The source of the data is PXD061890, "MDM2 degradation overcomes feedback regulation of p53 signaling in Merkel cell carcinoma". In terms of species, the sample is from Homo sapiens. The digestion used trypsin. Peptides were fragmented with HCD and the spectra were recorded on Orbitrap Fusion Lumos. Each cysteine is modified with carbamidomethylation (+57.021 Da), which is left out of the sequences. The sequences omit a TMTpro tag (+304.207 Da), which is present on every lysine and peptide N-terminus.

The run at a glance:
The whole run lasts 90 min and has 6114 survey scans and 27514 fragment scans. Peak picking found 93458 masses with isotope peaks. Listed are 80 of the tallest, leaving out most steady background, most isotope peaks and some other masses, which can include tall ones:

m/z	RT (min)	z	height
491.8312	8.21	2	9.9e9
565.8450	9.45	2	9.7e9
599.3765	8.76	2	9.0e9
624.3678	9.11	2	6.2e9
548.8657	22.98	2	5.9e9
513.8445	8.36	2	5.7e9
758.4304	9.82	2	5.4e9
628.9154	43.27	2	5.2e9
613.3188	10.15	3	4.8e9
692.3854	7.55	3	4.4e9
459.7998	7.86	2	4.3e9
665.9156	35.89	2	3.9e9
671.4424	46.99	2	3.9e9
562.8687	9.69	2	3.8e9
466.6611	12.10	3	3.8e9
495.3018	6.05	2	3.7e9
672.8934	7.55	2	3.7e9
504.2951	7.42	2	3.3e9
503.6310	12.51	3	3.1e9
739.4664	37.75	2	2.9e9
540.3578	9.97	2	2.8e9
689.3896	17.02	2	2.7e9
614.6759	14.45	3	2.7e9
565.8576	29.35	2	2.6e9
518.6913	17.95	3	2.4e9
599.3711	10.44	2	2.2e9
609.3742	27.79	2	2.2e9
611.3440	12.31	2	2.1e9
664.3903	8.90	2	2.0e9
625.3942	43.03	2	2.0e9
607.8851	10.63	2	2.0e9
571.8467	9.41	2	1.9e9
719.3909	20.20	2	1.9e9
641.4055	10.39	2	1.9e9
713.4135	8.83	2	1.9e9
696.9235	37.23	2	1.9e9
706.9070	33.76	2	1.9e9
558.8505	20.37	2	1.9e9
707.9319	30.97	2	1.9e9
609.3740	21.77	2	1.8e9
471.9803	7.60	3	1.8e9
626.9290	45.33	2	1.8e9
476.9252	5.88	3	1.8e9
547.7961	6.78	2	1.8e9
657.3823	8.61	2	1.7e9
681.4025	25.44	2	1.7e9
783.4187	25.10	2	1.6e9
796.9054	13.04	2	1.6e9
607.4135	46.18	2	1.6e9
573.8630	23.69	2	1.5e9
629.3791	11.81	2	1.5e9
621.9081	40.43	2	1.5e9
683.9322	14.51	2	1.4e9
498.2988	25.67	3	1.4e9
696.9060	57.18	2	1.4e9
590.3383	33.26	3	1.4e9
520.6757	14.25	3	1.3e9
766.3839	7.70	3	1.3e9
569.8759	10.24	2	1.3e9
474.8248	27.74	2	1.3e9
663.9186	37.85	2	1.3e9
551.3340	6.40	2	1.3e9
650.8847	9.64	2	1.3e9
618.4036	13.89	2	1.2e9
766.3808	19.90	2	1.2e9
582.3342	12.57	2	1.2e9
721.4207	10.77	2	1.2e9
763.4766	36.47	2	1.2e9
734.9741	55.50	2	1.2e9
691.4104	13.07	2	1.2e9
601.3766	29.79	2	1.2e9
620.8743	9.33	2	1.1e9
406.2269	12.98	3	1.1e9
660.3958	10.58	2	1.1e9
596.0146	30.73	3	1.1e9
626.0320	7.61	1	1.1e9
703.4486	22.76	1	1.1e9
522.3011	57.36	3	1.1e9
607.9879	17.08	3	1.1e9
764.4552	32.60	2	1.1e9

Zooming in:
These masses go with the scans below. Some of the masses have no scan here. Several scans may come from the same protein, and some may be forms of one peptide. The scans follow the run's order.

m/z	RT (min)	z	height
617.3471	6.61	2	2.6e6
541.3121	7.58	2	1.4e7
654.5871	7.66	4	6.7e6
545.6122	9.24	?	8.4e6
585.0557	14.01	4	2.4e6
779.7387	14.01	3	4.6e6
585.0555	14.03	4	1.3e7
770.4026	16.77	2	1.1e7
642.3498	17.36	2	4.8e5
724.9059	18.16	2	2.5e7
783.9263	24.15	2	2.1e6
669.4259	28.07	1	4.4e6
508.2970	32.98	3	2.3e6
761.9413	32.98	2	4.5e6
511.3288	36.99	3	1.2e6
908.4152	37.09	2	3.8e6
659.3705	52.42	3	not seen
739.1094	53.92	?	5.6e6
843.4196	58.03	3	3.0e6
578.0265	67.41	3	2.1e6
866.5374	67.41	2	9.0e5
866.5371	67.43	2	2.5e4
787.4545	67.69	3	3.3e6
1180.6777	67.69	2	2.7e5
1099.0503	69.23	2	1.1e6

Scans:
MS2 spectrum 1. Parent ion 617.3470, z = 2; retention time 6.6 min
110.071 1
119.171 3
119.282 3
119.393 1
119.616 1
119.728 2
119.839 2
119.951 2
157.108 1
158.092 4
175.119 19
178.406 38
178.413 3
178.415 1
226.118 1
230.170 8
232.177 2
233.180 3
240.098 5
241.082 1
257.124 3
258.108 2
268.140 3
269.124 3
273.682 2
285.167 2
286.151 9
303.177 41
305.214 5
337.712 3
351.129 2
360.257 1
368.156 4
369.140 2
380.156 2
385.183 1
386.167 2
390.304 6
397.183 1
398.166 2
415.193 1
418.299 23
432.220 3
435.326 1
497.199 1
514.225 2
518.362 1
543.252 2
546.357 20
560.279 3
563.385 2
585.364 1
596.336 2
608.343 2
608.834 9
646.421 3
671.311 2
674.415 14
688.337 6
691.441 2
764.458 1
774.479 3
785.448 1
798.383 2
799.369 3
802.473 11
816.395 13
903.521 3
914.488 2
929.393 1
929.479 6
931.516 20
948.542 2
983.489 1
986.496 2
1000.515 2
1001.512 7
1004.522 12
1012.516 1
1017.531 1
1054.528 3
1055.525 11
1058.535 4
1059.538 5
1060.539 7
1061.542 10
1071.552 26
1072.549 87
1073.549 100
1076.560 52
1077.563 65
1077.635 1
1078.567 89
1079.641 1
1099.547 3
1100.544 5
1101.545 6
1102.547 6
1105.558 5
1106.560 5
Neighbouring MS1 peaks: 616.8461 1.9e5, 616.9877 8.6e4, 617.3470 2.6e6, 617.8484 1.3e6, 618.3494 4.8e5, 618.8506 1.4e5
Putative peptide: LQQQEQR (99%)
Peak labels: y1-H2O (157.108), y1-NH3 (158.092), y1 (175.119), y2-H2O (285.167), y2-NH3 (286.151), y2 (303.177), cleaved tag (305.214), internal QQE-H2O (368.156), internal QQQ (385.183), internal QQE (386.167), a1 (390.304), y3-NH3 (415.193), b1 (418.299), y3 (432.220), internal QQQE (514.225), a2 (518.362), y4-NH3 (543.252), b2 (546.357), y4 (560.279), prec-H2O^2 (608.343), prec-NH3^2 (608.834), a3 (646.421), y5-NH3 (671.311), b3 (674.415), y5 (688.337), a4 (774.479), b4-NH3 (785.448), y6-H2O (798.383), y6-NH3 (799.369), b4 (802.473), y6 (816.395), a5 (903.521), b5-NH3 (914.488), b5 (931.516)

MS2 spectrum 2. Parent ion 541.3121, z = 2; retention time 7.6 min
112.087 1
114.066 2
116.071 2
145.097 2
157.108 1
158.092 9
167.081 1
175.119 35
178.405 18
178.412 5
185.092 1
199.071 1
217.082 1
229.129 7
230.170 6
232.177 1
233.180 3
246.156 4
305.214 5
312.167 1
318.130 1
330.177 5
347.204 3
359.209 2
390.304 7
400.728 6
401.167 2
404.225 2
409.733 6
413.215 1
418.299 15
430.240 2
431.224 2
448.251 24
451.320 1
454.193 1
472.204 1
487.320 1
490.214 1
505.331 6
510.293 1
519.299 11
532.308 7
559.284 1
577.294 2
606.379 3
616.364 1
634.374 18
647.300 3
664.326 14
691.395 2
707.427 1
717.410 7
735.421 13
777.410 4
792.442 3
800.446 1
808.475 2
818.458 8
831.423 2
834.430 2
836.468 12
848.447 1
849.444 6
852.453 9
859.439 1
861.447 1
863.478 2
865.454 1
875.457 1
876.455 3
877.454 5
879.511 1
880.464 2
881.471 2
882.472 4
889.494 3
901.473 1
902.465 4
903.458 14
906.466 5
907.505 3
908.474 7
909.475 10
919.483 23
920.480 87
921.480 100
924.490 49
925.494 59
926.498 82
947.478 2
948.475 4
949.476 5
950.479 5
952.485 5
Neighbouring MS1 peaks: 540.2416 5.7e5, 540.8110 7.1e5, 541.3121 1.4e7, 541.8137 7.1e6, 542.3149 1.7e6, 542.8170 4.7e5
Putative peptide: ISETTAR (99%)
Peak labels: imm. R-NH3 (112.087), y1-H2O (157.108), y1-NH3 (158.092), y1 (175.119), y2-NH3 (229.129), y2 (246.156), cleaved tag (305.214), internal SET (318.130), y3-NH3 (330.177), y3 (347.204), a1 (390.304), b1 (418.299), y4-H2O (430.240), y4-NH3 (431.224), y4 (448.251), b2-H2O (487.320), b2 (505.331), prec-H2O^2 (532.308), y5-H2O (559.284), y5 (577.294), a3 (606.379), b3-H2O (616.364), b3 (634.374), y6-NH3 (647.300), y6 (664.326), a4 (707.427), b4-H2O (717.410), b4 (735.421), a5 (808.475), b5-H2O (818.458), b5 (836.468), a6 (879.511), b6-H2O (889.494), b6 (907.505)

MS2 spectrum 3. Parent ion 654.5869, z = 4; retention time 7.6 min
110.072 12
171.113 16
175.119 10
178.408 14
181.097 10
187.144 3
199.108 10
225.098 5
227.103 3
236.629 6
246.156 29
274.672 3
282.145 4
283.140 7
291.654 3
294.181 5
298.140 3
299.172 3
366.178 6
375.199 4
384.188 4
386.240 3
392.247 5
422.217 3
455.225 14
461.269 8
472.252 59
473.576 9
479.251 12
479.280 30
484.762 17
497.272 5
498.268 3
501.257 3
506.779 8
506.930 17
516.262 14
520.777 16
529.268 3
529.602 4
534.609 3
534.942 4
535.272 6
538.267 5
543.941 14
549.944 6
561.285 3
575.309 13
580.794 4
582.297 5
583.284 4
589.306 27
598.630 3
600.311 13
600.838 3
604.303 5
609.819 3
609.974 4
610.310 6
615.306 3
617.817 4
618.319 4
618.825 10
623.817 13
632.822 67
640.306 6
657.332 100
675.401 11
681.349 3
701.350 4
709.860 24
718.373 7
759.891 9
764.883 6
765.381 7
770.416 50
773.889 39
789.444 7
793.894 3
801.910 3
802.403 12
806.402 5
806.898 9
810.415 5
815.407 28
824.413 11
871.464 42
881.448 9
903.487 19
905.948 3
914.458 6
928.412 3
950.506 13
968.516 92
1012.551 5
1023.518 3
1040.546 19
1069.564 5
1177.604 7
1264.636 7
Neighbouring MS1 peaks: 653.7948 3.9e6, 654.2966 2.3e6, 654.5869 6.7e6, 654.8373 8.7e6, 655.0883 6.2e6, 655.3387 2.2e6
Putative peptide: SSPVNNHHSPGQTPTLGQPEAR (99%)
Peak labels: imm. H (110.072), internal LG (171.113), y1 (175.119), internal TP-H2O (181.097), internal TP (199.108), internal HS (225.098), internal PE (227.103), y4^2 (236.629), y2 (246.156), internal PGQ (283.140), y5-H2O^2 (291.654), internal PEA (298.140), internal LGQ (299.172), y3 (375.199), internal PGQT (384.188), b1 (392.247), b9^3 (422.217), y4-NH3 (455.225), b2-H2O (461.269), y4 (472.252), b11^3 (473.576), b2 (479.280), y9^2 (484.762), internal PTLGQ (497.272), b12^3 (516.262), b7^2 (520.777), b13^3 (549.944), b8-NH3^2 (580.794), b14^3 (582.297), y5-NH3 (583.284), b8^2 (589.306), y5 (600.311), y12-H2O^2 (618.825), b9-H2O^2 (623.817), b9^2 (632.822), y6-NH3 (640.306), y6 (657.332), b4 (675.401), b10^2 (681.349), b11-NH3^2 (701.350), b11^2 (709.860), b12-H2O^2 (764.883), b12-NH3^2 (765.381), y7 (770.416), b12^2 (773.889), b5 (789.444), b13-H2O^2 (815.407), b13^2 (824.413), y8 (871.464), b6 (903.487), b15-H2O^2 (914.458), y9-H2O (950.506), y9 (968.516), a7 (1012.551), b7-NH3 (1023.518), b7 (1040.546), y10 (1069.564), b8 (1177.604), b9 (1264.636)

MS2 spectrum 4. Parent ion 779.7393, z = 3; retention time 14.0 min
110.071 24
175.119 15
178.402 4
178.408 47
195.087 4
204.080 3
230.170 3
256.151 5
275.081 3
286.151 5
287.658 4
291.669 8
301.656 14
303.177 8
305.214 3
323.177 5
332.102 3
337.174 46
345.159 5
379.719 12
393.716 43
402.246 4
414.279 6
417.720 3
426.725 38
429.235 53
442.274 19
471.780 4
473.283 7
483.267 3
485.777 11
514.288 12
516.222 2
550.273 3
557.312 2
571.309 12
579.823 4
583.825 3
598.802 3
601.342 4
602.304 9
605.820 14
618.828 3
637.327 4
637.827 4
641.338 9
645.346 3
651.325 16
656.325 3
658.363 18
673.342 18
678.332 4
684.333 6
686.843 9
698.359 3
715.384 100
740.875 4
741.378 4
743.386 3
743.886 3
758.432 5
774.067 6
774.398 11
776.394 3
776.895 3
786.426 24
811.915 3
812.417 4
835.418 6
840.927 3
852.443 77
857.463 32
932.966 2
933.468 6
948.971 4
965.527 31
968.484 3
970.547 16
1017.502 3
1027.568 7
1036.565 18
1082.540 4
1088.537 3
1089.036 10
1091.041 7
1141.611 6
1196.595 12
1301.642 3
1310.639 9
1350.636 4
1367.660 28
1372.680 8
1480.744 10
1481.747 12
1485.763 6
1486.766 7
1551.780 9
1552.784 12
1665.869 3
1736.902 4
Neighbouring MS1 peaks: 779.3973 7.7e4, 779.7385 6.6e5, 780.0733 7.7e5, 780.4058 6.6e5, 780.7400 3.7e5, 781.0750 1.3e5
Putative peptide: HCALALGNCALHGGQAVQR (99%)
Peak labels: imm. H (110.071), y1 (175.119), internal HG (195.087), internal NC (275.081), y2-NH3 (286.151), b2^2 (301.656), y2 (303.177), cleaved tag (305.214), internal GNC (332.102), b3^2 (337.174), internal CAL (345.159), b4^2 (393.716), y3 (402.246), a1 (414.279), y8^2 (426.725), b5^2 (429.235), b1 (442.274), y4 (473.283), y9^2 (483.267), b6^2 (485.777), b7^2 (514.288), b8^2 (571.309), y11^2 (598.802), y5 (601.342), b2 (602.304), y6-NH3 (641.338), a3 (645.346), b9^2 (651.325), y6 (658.363), b3 (673.342), b10-NH3^2 (678.332), y13^2 (684.333), b10^2 (686.843), y7-NH3 (698.359), y7 (715.384), y14^2 (740.875), y14^2 M+1 (741.378), b11^2 (743.386), b11^2 M+1 (743.886), a4 (758.432), prec-NH3^3 (774.067), prec-NH3^3 M+1 (774.398), y15^2 (776.394), y15^2 M+1 (776.895), b4 (786.426), b12^2 (811.915), b12^2 M+1 (812.417), y8-NH3 (835.418), y8 (852.443), b5 (857.463), b15^2 (932.966), y9 (965.527), b16^2 (968.484), b6 (970.547), b7 (1027.568), y10 (1036.565), b8 (1141.611), y11 (1196.595), b9 (1301.642), y12 (1310.639), y13-NH3 (1350.636), y13 (1367.660), b10 (1372.680), y14 (1480.744), y14 M+1 (1481.747), b11 (1485.763), b11 M+1 (1486.766), y15 (1551.780), y15 M+1 (1552.784)

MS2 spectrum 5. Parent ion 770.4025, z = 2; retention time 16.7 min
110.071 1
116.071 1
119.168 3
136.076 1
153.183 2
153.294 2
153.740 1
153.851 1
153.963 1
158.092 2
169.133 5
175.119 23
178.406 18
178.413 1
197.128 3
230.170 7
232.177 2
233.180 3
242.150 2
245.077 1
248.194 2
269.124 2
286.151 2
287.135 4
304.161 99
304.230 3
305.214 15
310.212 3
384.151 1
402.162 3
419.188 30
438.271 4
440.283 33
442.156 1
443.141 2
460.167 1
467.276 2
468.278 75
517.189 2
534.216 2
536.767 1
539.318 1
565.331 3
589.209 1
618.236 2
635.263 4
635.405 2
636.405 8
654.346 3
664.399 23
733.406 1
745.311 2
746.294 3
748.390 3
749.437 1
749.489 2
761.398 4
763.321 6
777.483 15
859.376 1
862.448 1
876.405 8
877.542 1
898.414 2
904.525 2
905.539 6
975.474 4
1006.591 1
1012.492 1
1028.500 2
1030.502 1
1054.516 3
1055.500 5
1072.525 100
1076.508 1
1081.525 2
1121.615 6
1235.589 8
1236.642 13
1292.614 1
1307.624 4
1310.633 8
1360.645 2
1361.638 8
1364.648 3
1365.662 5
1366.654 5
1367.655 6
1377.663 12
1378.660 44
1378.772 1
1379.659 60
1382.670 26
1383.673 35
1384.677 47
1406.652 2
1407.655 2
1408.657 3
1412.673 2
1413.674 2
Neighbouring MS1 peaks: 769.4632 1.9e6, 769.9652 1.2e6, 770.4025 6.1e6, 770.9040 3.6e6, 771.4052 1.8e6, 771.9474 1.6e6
Putative peptide: YPVIQTDDER (99%)
Peak labels: imm. Y (136.076), y1-NH3 (158.092), internal PV-CO (169.133), y1 (175.119), internal PV (197.128), internal IQ (242.150), internal DE (245.077), y2-H2O (286.151), y2-NH3 (287.135), y2 (304.161), cleaved tag (305.214), internal PVI (310.212), y3-NH3 (402.162), y3 (419.188), internal PVIQ (438.271), a1 (440.283), internal QTDD (460.167), b1 (468.278), y4-NH3 (517.189), y4 (534.216), y9^2 (536.767), internal PVIQT (539.318), b2 (565.331), y5-NH3 (618.236), y5 (635.263), a3 (636.405), internal PVIQTD (654.346), b3 (664.399), y6-H2O (745.311), y6-NH3 (746.294), a4 (749.489), prec-H2O^2 (761.398), y6 (763.321), b4 (777.483), y7-NH3 (859.376), y7 (876.405), a5 (877.542), b5 (905.539), y8 (975.474), b6 (1006.591), y9-H2O (1054.516), y9-NH3 (1055.500), y9 (1072.525), b7 (1121.615), b8 (1236.642)

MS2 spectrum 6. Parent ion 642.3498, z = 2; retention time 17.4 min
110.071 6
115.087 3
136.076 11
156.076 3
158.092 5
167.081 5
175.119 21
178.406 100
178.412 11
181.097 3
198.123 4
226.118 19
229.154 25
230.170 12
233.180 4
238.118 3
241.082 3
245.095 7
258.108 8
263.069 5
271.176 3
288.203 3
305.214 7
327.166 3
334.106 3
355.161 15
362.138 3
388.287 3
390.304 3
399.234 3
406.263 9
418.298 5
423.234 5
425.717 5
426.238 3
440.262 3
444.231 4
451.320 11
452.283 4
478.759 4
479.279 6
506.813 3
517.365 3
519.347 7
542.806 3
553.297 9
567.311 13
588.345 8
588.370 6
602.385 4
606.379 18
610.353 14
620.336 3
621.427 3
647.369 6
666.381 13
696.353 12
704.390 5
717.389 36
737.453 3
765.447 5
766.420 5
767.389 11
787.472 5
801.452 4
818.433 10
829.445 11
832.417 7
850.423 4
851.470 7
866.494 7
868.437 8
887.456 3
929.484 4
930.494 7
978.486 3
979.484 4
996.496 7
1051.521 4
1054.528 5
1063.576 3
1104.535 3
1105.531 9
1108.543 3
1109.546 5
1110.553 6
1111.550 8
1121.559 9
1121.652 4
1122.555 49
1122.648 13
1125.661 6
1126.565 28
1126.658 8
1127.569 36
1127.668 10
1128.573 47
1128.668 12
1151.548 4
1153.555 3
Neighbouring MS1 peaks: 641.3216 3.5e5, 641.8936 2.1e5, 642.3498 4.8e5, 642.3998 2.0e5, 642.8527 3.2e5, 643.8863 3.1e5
Putative peptide: FDEATQLR (99%)
Peak labels: y1-NH3 (158.092), y1 (175.119), y2-NH3 (271.176), y2 (288.203), cleaved tag (305.214), y3-NH3 (399.234), b1 (452.283), b2 (567.311), y5 (588.345), b3 (696.353), y6 (717.389), b4 (767.389), y7 (832.417), b5-H2O (850.423), b5 (868.437), b6-H2O (978.486), b6 (996.496)

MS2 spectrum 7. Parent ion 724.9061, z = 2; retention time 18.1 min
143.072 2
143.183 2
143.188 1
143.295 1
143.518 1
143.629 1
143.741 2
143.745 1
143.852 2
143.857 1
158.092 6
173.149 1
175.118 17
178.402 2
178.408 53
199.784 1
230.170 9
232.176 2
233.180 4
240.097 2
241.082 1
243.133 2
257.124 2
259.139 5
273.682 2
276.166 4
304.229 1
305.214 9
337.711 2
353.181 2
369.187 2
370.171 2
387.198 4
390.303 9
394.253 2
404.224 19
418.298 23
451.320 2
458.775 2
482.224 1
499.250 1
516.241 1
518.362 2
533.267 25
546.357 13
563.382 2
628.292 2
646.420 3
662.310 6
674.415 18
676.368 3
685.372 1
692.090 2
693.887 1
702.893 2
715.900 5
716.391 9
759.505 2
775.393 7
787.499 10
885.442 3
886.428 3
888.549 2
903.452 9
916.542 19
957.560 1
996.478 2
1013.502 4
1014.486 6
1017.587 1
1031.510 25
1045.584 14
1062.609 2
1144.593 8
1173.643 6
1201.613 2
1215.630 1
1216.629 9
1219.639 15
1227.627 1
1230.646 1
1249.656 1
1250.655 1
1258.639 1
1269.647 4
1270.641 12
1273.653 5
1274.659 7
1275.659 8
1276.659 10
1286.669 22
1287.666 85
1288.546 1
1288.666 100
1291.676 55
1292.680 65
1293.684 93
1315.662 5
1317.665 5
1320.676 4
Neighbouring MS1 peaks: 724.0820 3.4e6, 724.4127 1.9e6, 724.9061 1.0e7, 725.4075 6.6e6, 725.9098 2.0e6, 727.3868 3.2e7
Putative peptide: LQQLEEQTR (99%)
Peak labels: y1-NH3 (158.092), y1 (175.118), y2-NH3 (259.139), y2 (276.166), cleaved tag (305.214), y3-NH3 (387.198), a1 (390.303), y3 (404.224), b1 (418.298), internal QQLE (499.250), y4-NH3 (516.241), a2 (518.362), y4 (533.267), b2 (546.357), a3 (646.420), y5 (662.310), b3 (674.415), prec-H2O^2 (715.900), prec-NH3^2 (716.391), a4 (759.505), y6 (775.393), b4 (787.499), y7-H2O (885.442), y7-NH3 (886.428), a5 (888.549), y7 (903.452), b5 (916.542), y8-H2O (1013.502), y8-NH3 (1014.486), a6 (1017.587), y8 (1031.510), b6 (1045.584), b7 (1173.643)

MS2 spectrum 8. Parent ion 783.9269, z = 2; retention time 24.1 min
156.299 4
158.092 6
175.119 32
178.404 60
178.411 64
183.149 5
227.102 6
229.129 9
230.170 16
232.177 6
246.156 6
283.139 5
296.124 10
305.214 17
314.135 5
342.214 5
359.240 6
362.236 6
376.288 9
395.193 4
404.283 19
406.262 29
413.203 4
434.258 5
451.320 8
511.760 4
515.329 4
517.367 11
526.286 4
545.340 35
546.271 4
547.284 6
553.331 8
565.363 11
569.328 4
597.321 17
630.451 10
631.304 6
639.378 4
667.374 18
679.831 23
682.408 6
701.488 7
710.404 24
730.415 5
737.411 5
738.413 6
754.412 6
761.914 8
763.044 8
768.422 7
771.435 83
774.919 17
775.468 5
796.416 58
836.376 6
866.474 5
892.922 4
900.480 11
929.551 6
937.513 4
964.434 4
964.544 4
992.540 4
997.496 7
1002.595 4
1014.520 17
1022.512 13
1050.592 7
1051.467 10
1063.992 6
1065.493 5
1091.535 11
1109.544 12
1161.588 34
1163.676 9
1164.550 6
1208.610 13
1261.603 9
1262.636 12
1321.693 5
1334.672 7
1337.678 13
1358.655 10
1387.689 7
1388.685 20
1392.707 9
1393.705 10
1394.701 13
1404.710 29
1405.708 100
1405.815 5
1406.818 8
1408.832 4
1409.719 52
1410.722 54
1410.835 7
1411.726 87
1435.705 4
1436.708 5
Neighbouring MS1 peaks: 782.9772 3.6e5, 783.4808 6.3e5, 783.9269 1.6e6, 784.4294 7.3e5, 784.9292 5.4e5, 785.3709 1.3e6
Putative peptide: TFNEPESVIAR (99%)
Peak labels: y1-NH3 (158.092), y1 (175.119), y2-NH3 (229.129), y2 (246.156), internal PES-H2O (296.124), cleaved tag (305.214), internal PES (314.135), y3-NH3 (342.214), y3 (359.240), b1 (406.262), internal PESV (413.203), internal PESVI (526.286), y5 (545.340), b2 (553.331), internal PESVIA (597.321), a3 (639.378), b3 (667.374), y7-NH3 (754.412), a4 (768.422), y7 (771.435), prec-H2O^2 (774.919), b4 (796.416), y8 (900.480), y9-NH3 (997.496), y9 (1014.520), b6 (1022.512), b7-H2O (1091.535), b7 (1109.544), y10 (1161.588), b8 (1208.610), b9 (1321.693)

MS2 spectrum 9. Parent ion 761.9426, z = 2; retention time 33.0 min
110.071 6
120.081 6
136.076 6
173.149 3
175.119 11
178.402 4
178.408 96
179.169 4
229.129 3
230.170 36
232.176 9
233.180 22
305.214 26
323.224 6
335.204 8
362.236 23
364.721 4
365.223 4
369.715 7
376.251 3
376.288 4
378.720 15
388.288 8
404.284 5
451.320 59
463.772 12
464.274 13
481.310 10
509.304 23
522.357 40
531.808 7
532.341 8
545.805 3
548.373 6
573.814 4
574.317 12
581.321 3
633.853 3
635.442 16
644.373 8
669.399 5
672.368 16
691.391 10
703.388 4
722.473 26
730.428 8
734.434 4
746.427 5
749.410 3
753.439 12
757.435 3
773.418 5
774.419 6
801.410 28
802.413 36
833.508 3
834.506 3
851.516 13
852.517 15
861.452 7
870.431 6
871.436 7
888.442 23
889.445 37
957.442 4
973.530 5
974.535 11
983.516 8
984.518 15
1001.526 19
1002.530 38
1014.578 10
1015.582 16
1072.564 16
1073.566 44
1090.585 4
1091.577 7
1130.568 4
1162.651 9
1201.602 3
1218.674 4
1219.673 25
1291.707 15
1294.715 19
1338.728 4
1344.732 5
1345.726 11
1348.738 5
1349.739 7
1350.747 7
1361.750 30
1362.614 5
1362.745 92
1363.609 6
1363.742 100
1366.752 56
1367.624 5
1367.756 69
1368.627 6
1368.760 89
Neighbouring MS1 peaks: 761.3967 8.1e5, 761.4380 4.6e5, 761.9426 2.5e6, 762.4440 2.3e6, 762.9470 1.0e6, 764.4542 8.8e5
Putative peptide: GFYESLAK (99%)
Peak labels: imm. F (120.081), imm. Y (136.076), cleaved tag (305.214), b1 (362.236), y1 (451.320), a2 (481.310), b2 (509.304), y2 (522.357), y3 (635.442), a3 (644.373), b3 (672.368), y4 (722.473), a4 (773.418), b4 (801.410), y5-H2O (833.508), y5-H2O M+1 (834.506), y5 (851.516), b5-H2O (870.431), b5 (888.442), a6 (973.530), b6-H2O (983.516), b6 (1001.526), y6 (1014.578), b7 (1072.564)

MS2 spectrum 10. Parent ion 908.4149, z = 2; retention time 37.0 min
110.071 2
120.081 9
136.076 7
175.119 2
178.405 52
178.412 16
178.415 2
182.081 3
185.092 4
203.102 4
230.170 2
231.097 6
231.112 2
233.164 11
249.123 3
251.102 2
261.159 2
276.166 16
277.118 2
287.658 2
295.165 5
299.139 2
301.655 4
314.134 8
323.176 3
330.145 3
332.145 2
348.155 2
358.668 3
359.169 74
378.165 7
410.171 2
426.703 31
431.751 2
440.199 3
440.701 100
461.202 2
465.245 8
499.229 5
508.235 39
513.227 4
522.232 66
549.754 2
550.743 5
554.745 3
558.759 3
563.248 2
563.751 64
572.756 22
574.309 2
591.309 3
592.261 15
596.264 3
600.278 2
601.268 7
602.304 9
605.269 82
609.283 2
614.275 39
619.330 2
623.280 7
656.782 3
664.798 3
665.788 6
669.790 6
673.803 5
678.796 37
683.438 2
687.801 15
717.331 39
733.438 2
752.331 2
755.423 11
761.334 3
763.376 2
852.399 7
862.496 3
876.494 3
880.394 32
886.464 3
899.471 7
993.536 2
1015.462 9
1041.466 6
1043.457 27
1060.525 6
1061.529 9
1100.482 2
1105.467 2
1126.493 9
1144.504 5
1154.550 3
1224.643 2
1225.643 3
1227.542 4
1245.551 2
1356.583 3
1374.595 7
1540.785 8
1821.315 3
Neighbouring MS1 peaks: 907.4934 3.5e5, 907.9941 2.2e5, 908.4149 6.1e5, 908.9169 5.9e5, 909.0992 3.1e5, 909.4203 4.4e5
Putative peptide: CHDYYTTEFLY (99%)
Peak labels: imm. H (110.071), imm. F (120.081), imm. Y (136.076), y1 (182.081), y2 (295.165), internal TTE-H2O (314.134), internal TTE (332.145), internal TEF (378.165), b1 (465.245), b5-H2O^2 (513.227), b5^2 (522.232), b6-H2O^2 (563.751), b6^2 (572.756), a2 (574.309), b2 (602.304), b7-H2O^2 (614.275), b7^2 (623.280), b8-H2O^2 (678.796), b8^2 (687.801), b3 (717.331), b9-H2O^2 (752.331), b9^2 (761.334), a4 (852.399), b4 (880.394), a5 (1015.462), b5 (1043.457), b6-H2O (1126.493), b6 (1144.504), b7-H2O (1227.542), b7 (1245.551), b8-H2O (1356.583), b8 (1374.595)

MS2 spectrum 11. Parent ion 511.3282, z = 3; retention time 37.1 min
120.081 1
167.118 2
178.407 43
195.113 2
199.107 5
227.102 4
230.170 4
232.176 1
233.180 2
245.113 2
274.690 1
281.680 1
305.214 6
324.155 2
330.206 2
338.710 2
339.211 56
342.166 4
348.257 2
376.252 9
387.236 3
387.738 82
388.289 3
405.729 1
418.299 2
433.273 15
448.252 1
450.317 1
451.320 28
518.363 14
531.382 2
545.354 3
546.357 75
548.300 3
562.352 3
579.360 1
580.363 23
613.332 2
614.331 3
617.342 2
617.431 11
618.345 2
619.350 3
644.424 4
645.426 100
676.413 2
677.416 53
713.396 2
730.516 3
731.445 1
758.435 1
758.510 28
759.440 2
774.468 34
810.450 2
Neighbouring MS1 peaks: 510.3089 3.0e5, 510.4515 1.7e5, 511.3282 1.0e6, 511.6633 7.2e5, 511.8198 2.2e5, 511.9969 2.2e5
Putative peptide: AGLVIPPEK (99%)
Peak labels: internal PP-CO (167.118), internal PP (195.113), internal PE-CO (199.107), internal PE (227.102), y2-H2O^2 (281.680), cleaved tag (305.214), internal PPE (324.155), y3-H2O^2 (330.206), y3^2 (339.211), a1 (348.257), b1 (376.252), y4^2 (387.738), b2 (433.273), y1 (451.320), a3 (518.363), b3 (546.357), y2-H2O (562.352), y2 (580.363), a4 (617.431), b4 (645.426), y3 (677.416), a5 (730.516), b5 (758.510), y4 (774.468)

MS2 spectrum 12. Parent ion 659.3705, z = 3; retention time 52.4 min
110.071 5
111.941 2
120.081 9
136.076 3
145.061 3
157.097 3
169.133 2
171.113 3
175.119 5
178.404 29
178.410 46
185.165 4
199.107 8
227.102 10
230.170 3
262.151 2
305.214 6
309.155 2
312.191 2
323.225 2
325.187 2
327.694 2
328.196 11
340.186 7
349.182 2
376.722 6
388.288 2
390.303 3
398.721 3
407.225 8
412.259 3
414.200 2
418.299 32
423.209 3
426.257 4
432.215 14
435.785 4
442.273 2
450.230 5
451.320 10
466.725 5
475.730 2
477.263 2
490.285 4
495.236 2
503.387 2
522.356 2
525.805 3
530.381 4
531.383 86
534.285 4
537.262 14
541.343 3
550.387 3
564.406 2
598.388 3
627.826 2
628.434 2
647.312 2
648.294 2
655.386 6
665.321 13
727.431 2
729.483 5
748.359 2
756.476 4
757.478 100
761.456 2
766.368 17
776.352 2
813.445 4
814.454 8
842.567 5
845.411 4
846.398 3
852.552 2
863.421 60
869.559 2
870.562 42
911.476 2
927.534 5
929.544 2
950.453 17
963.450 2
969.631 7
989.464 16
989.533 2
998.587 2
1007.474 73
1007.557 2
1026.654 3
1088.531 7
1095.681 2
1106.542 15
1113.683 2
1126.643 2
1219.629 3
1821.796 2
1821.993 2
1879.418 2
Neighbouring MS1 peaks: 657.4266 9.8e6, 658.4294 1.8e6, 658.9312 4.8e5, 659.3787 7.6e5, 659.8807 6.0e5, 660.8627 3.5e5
Putative peptide: IIPELVGSPTQSTSSR (99%)
Peak labels: internal GS (145.061), internal VG (157.097), internal PT-CO (171.113), y1 (175.119), internal PT (199.107), internal PE (227.102), y2 (262.151), cleaved tag (305.214), internal IPE (340.186), y3 (349.182), a1 (390.303), internal SPTQ (414.200), b1 (418.299), y8-H2O^2 (423.209), y8^2 (432.215), y4 (450.230), y9-H2O^2 (466.725), y9^2 (475.730), y10-H2O^2 (495.236), a2 (503.387), b2 (531.383), y5 (537.262), b3 (628.434), y6-H2O (647.312), y6-NH3 (648.294), y6 (665.321), a4 (729.483), y7-H2O (748.359), b4 (757.478), y7 (766.368), a5 (842.567), y8-H2O (845.411), y8-NH3 (846.398), b5-H2O (852.552), y8 (863.421), b5 (870.562), y9 (950.453), b6 (969.631), y10-H2O (989.464), y10 (1007.474), b7 (1026.654), y11-H2O (1088.531), b8-H2O (1095.681), y11 (1106.542), b8 (1113.683), y12 (1219.629)

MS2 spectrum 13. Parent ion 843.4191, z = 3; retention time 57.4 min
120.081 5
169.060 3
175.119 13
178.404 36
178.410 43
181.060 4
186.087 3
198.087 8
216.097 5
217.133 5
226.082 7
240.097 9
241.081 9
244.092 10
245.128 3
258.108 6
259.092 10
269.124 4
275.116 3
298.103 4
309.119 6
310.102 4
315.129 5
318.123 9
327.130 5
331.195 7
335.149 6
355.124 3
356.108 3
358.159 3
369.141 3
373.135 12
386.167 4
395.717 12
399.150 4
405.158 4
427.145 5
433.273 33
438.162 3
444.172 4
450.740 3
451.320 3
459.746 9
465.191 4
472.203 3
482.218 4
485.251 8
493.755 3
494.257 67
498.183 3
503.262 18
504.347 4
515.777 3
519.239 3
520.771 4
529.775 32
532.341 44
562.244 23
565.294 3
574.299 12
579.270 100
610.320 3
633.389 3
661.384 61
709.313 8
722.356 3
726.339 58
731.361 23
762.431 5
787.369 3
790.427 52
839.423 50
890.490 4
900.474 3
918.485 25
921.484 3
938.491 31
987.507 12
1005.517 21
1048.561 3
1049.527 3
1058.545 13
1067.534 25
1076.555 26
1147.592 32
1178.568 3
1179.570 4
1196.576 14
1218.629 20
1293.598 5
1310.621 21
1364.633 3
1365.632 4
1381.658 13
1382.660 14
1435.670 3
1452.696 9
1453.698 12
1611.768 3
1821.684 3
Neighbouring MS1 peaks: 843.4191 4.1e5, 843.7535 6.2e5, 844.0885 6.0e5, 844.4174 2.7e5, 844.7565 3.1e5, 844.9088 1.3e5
Putative peptide: QVEEQSAAANEEVLFPFCR (99%)
Peak labels: imm. F (120.081), y1 (175.119), internal AN (186.087), internal QS-H2O (198.087), internal QS (216.097), internal FP-CO (217.133), internal NE-H2O (226.082), internal EQ-H2O (240.097), internal EE-H2O (241.081), internal NE (244.092), internal FP (245.128), internal EQ (258.108), internal EE (259.092), internal ANE (315.129), y2-NH3 (318.123), y2 (335.149), internal NEE-H2O (355.124), internal VEE (358.159), internal NEE (373.135), internal AANE (386.167), internal PFC (405.158), b1 (433.273), internal ANEE (444.172), y3-NH3 (465.191), internal NEEV (472.203), y3 (482.218), a2 (504.347), b2 (532.341), y4-NH3 (562.244), y4 (579.270), a3 (633.389), b3 (661.384), y5-NH3 (709.313), y5 (726.339), a4 (762.431), b4 (790.427), y6 (839.423), a5 (890.490), b5-H2O (900.474), b5 (918.485), y7 (938.491), b6-H2O (987.507), b6 (1005.517), a7 (1048.561), y8-H2O (1049.527), b7-H2O (1058.545), y8 (1067.534), b7 (1076.555), b8 (1147.592), y9-H2O (1178.568), y9-H2O M+1 (1179.570), y9 (1196.576), b9 (1218.629), y10-NH3 (1293.598), y10 (1310.621), y11-NH3 (1364.633), y11-NH3 M+1 (1365.632), y11 (1381.658), y11 M+1 (1382.660), y12-NH3 (1435.670), y12 (1452.696), y12 M+1 (1453.698)

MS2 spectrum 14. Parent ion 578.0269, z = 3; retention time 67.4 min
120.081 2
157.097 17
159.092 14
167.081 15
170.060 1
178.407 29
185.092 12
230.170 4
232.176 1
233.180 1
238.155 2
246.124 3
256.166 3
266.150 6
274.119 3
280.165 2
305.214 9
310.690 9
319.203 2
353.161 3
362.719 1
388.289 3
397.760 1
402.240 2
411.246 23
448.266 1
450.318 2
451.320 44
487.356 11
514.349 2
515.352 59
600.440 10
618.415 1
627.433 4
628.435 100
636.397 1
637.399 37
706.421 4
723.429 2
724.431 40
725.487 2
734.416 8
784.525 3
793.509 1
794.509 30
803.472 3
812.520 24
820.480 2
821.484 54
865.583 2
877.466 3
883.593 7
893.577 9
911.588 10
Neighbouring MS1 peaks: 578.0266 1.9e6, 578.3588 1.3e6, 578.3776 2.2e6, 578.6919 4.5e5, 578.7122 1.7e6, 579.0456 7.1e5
Putative peptide: PILPSVPSWK (99%)
Peak labels: internal PS-CO (157.097), imm. W (159.092), internal PS-H2O (167.081), internal PS (185.092), internal SW-CO (246.124), internal SW (274.119), cleaved tag (305.214), y2-NH3^2 (310.690), y2^2 (319.203), y3^2 (362.719), y4-H2O^2 (402.240), y4^2 (411.246), y1 (451.320), a2 (487.356), b2 (515.352), a3 (600.440), b3 (628.435), y2 (637.399), y3-H2O (706.421), y3 (724.431), b4 (725.487), a5 (784.525), b5-H2O (794.509), y4-H2O (803.472), b5 (812.520), y4 (821.484), a6 (883.593), b6-H2O (893.577), b6 (911.588)

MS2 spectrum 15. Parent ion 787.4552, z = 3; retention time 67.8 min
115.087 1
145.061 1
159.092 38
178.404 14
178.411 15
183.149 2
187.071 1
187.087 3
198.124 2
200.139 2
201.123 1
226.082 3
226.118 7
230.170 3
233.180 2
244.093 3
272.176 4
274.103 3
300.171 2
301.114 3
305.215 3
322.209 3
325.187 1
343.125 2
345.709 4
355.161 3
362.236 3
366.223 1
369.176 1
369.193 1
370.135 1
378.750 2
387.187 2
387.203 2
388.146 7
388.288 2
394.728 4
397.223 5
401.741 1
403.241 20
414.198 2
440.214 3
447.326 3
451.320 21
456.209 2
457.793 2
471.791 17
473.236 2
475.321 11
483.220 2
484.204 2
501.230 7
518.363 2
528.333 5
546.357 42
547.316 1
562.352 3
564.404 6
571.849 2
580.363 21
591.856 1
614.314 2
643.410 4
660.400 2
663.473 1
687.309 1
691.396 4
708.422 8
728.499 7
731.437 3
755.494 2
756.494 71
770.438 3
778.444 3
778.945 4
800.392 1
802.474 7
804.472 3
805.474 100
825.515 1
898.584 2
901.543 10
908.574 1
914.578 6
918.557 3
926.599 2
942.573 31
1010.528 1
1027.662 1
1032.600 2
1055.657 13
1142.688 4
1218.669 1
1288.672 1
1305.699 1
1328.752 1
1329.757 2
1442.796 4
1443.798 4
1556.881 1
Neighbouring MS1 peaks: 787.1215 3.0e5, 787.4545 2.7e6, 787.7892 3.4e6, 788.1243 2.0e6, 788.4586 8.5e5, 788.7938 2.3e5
Putative peptide: GIAPIWISGENIPQEK (99%)
Peak labels: internal SG (145.061), imm. W (159.092), internal GE (187.071), internal PQ-CO (198.124), internal IS (201.123), internal EN-H2O (226.082), internal PQ (226.118), internal EN (244.093), internal IW-CO (272.176), internal SGE (274.103), internal IW (300.171), internal GEN (301.114), cleaved tag (305.215), internal NIP (325.187), y3-H2O^2 (345.709), internal PQE (355.161), b1 (362.236), internal WIS-H2O (369.193), internal ISGE (387.187), internal WIS (387.203), internal SGEN (388.146), y4-NH3^2 (394.728), internal PIW (397.223), y4^2 (403.241), internal GENI (414.198), a2 (447.326), y1 (451.320), b2 (475.321), a3 (518.363), b3 (546.357), y2-H2O (562.352), y2 (580.363), b4 (643.410), y3-NH3 (691.396), y3 (708.422), a5 (728.499), b5 (756.494), y4 (805.474), a6 (914.578), y5 (918.557), b6 (942.573), a7 (1027.662), y6 (1032.600), b7 (1055.657), b8 (1142.688), y8 (1218.669), y9-NH3 (1288.672), y9 (1305.699), b10 (1328.752), b10 M+1 (1329.757), b11 (1442.796), b11 M+1 (1443.798)

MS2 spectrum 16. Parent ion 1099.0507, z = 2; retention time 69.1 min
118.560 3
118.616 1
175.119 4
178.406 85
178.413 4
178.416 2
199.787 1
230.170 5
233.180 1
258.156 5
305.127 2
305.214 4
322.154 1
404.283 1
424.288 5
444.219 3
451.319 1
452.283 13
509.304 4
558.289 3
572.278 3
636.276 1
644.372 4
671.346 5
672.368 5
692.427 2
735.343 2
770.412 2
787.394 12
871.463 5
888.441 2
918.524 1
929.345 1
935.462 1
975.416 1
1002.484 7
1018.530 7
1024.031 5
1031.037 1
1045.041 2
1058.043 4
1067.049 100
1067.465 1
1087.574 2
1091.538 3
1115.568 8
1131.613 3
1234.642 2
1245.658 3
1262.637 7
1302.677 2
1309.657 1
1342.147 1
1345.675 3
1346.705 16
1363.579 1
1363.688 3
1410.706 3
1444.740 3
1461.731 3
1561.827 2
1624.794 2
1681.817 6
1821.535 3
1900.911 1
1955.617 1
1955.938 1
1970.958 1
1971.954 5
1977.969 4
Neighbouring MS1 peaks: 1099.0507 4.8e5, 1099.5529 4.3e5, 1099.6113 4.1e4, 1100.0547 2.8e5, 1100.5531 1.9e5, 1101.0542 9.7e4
Putative peptide: FGYDTNLFTVVQGEM[Oxidation]R (99%)
Peak labels: y1 (175.119), y2-CH4SO (258.156), y2-NH3 (305.127), cleaved tag (305.214), y2 (322.154), a1 (424.288), y4-CH4SO (444.219), b1 (452.283), b2 (509.304), y5-CH4SO (572.278), y5 (636.276), a3 (644.372), y6-CH4SO (671.346), b3 (672.368), y6 (735.343), y7-CH4SO (770.412), b4 (787.394), y8-CH4SO (871.463), b5 (888.441), y8 (935.462), b6 (1002.484), y9-CH4SO (1018.530), prec-CH4SO^2 (1067.049), a7 (1087.574), b7 (1115.568), y10-CH4SO (1131.613), a8 (1234.642), y11-CH4SO (1245.658), b8 (1262.637), y11 (1309.657), b9-H2O (1345.675), y12-CH4SO (1346.705), b9 (1363.688), y12 (1410.706), b10-H2O (1444.740), y13-CH4SO (1461.731), b11 (1561.827), y14-CH4SO (1624.794), y15-CH4SO (1681.817)

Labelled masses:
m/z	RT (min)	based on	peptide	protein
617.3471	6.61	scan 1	LQQQEQR	CEP170
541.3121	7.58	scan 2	ISETTAR	PFKL
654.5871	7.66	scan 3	SSPVNNHHSPGQTPTLGQPEAR	CEP170 (or a close relative)
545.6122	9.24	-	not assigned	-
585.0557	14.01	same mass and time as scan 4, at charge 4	HCALALGNCALHGGQAVQR	SARM1
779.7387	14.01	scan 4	HCALALGNCALHGGQAVQR	SARM1
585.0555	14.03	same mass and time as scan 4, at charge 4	HCALALGNCALHGGQAVQR	SARM1
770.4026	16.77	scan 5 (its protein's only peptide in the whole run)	YPVIQTDDER	MARVELD2 (rests on one peptide)
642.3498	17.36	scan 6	FDEATQLR	PFKL
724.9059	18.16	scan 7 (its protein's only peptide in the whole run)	LQQLEEQTR	BIN3 (rests on one peptide)
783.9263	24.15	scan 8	TFNEPESVIAR	BRWD1
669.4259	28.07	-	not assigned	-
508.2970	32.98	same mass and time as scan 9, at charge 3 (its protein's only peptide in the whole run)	GFYESLAK	PLEKHA1 (rests on one peptide)
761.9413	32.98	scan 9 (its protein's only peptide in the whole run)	GFYESLAK	PLEKHA1 (rests on one peptide)
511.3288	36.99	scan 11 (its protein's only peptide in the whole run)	AGLVIPPEK	MRPL45 (rests on one peptide)
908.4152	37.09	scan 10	CHDYYTTEFLY	PFKL
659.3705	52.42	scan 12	IIPELVGSPTQSTSSR	BRWD1
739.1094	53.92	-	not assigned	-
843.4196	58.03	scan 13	QVEEQSAAANEEVLFPFCR	CEP170
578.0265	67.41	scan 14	PILPSVPSWK	SARM1
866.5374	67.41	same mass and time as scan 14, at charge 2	PILPSVPSWK	SARM1
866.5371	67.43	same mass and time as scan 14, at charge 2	PILPSVPSWK	SARM1
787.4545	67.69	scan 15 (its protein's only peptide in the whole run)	GIAPIWISGENIPQEK	PDCD2 (rests on one peptide)
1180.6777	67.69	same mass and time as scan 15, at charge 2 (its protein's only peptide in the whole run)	GIAPIWISGENIPQEK	PDCD2 (rests on one peptide)
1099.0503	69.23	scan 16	FGYDTNLFTVVQGEM[Oxidation]R	CEP170

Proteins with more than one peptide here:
- Scans 1, 3, 13 and 16: 4 peptides of Centrosomal protein of 170 kDa (CEP170, Q5SW79). These scans cover residues 89-104, 218-236, 748-754 and 1521-1542 of its 1584 residues. 1 of the peptides could also come from a close relative.
- Scans 2, 6 and 10: 3 peptides of ATP-dependent 6-phosphofructokinase, liver type (PFKL, P17858). These scans cover residues 145-151, 367-374 and 630-640 of its 780 residues.
- Scans 4 and 14: 2 peptides of NAD(+) hydrolase SARM1 (SARM1, Q6SZW1). These scans cover residues 225-243 and 404-413 of its 724 residues.
- Scans 8 and 12: 2 peptides of Bromodomain and WD repeat-containing protein 1 (BRWD1, Q9NSI6). These scans cover residues 1238-1248 and 1468-1483 of its 2320 residues.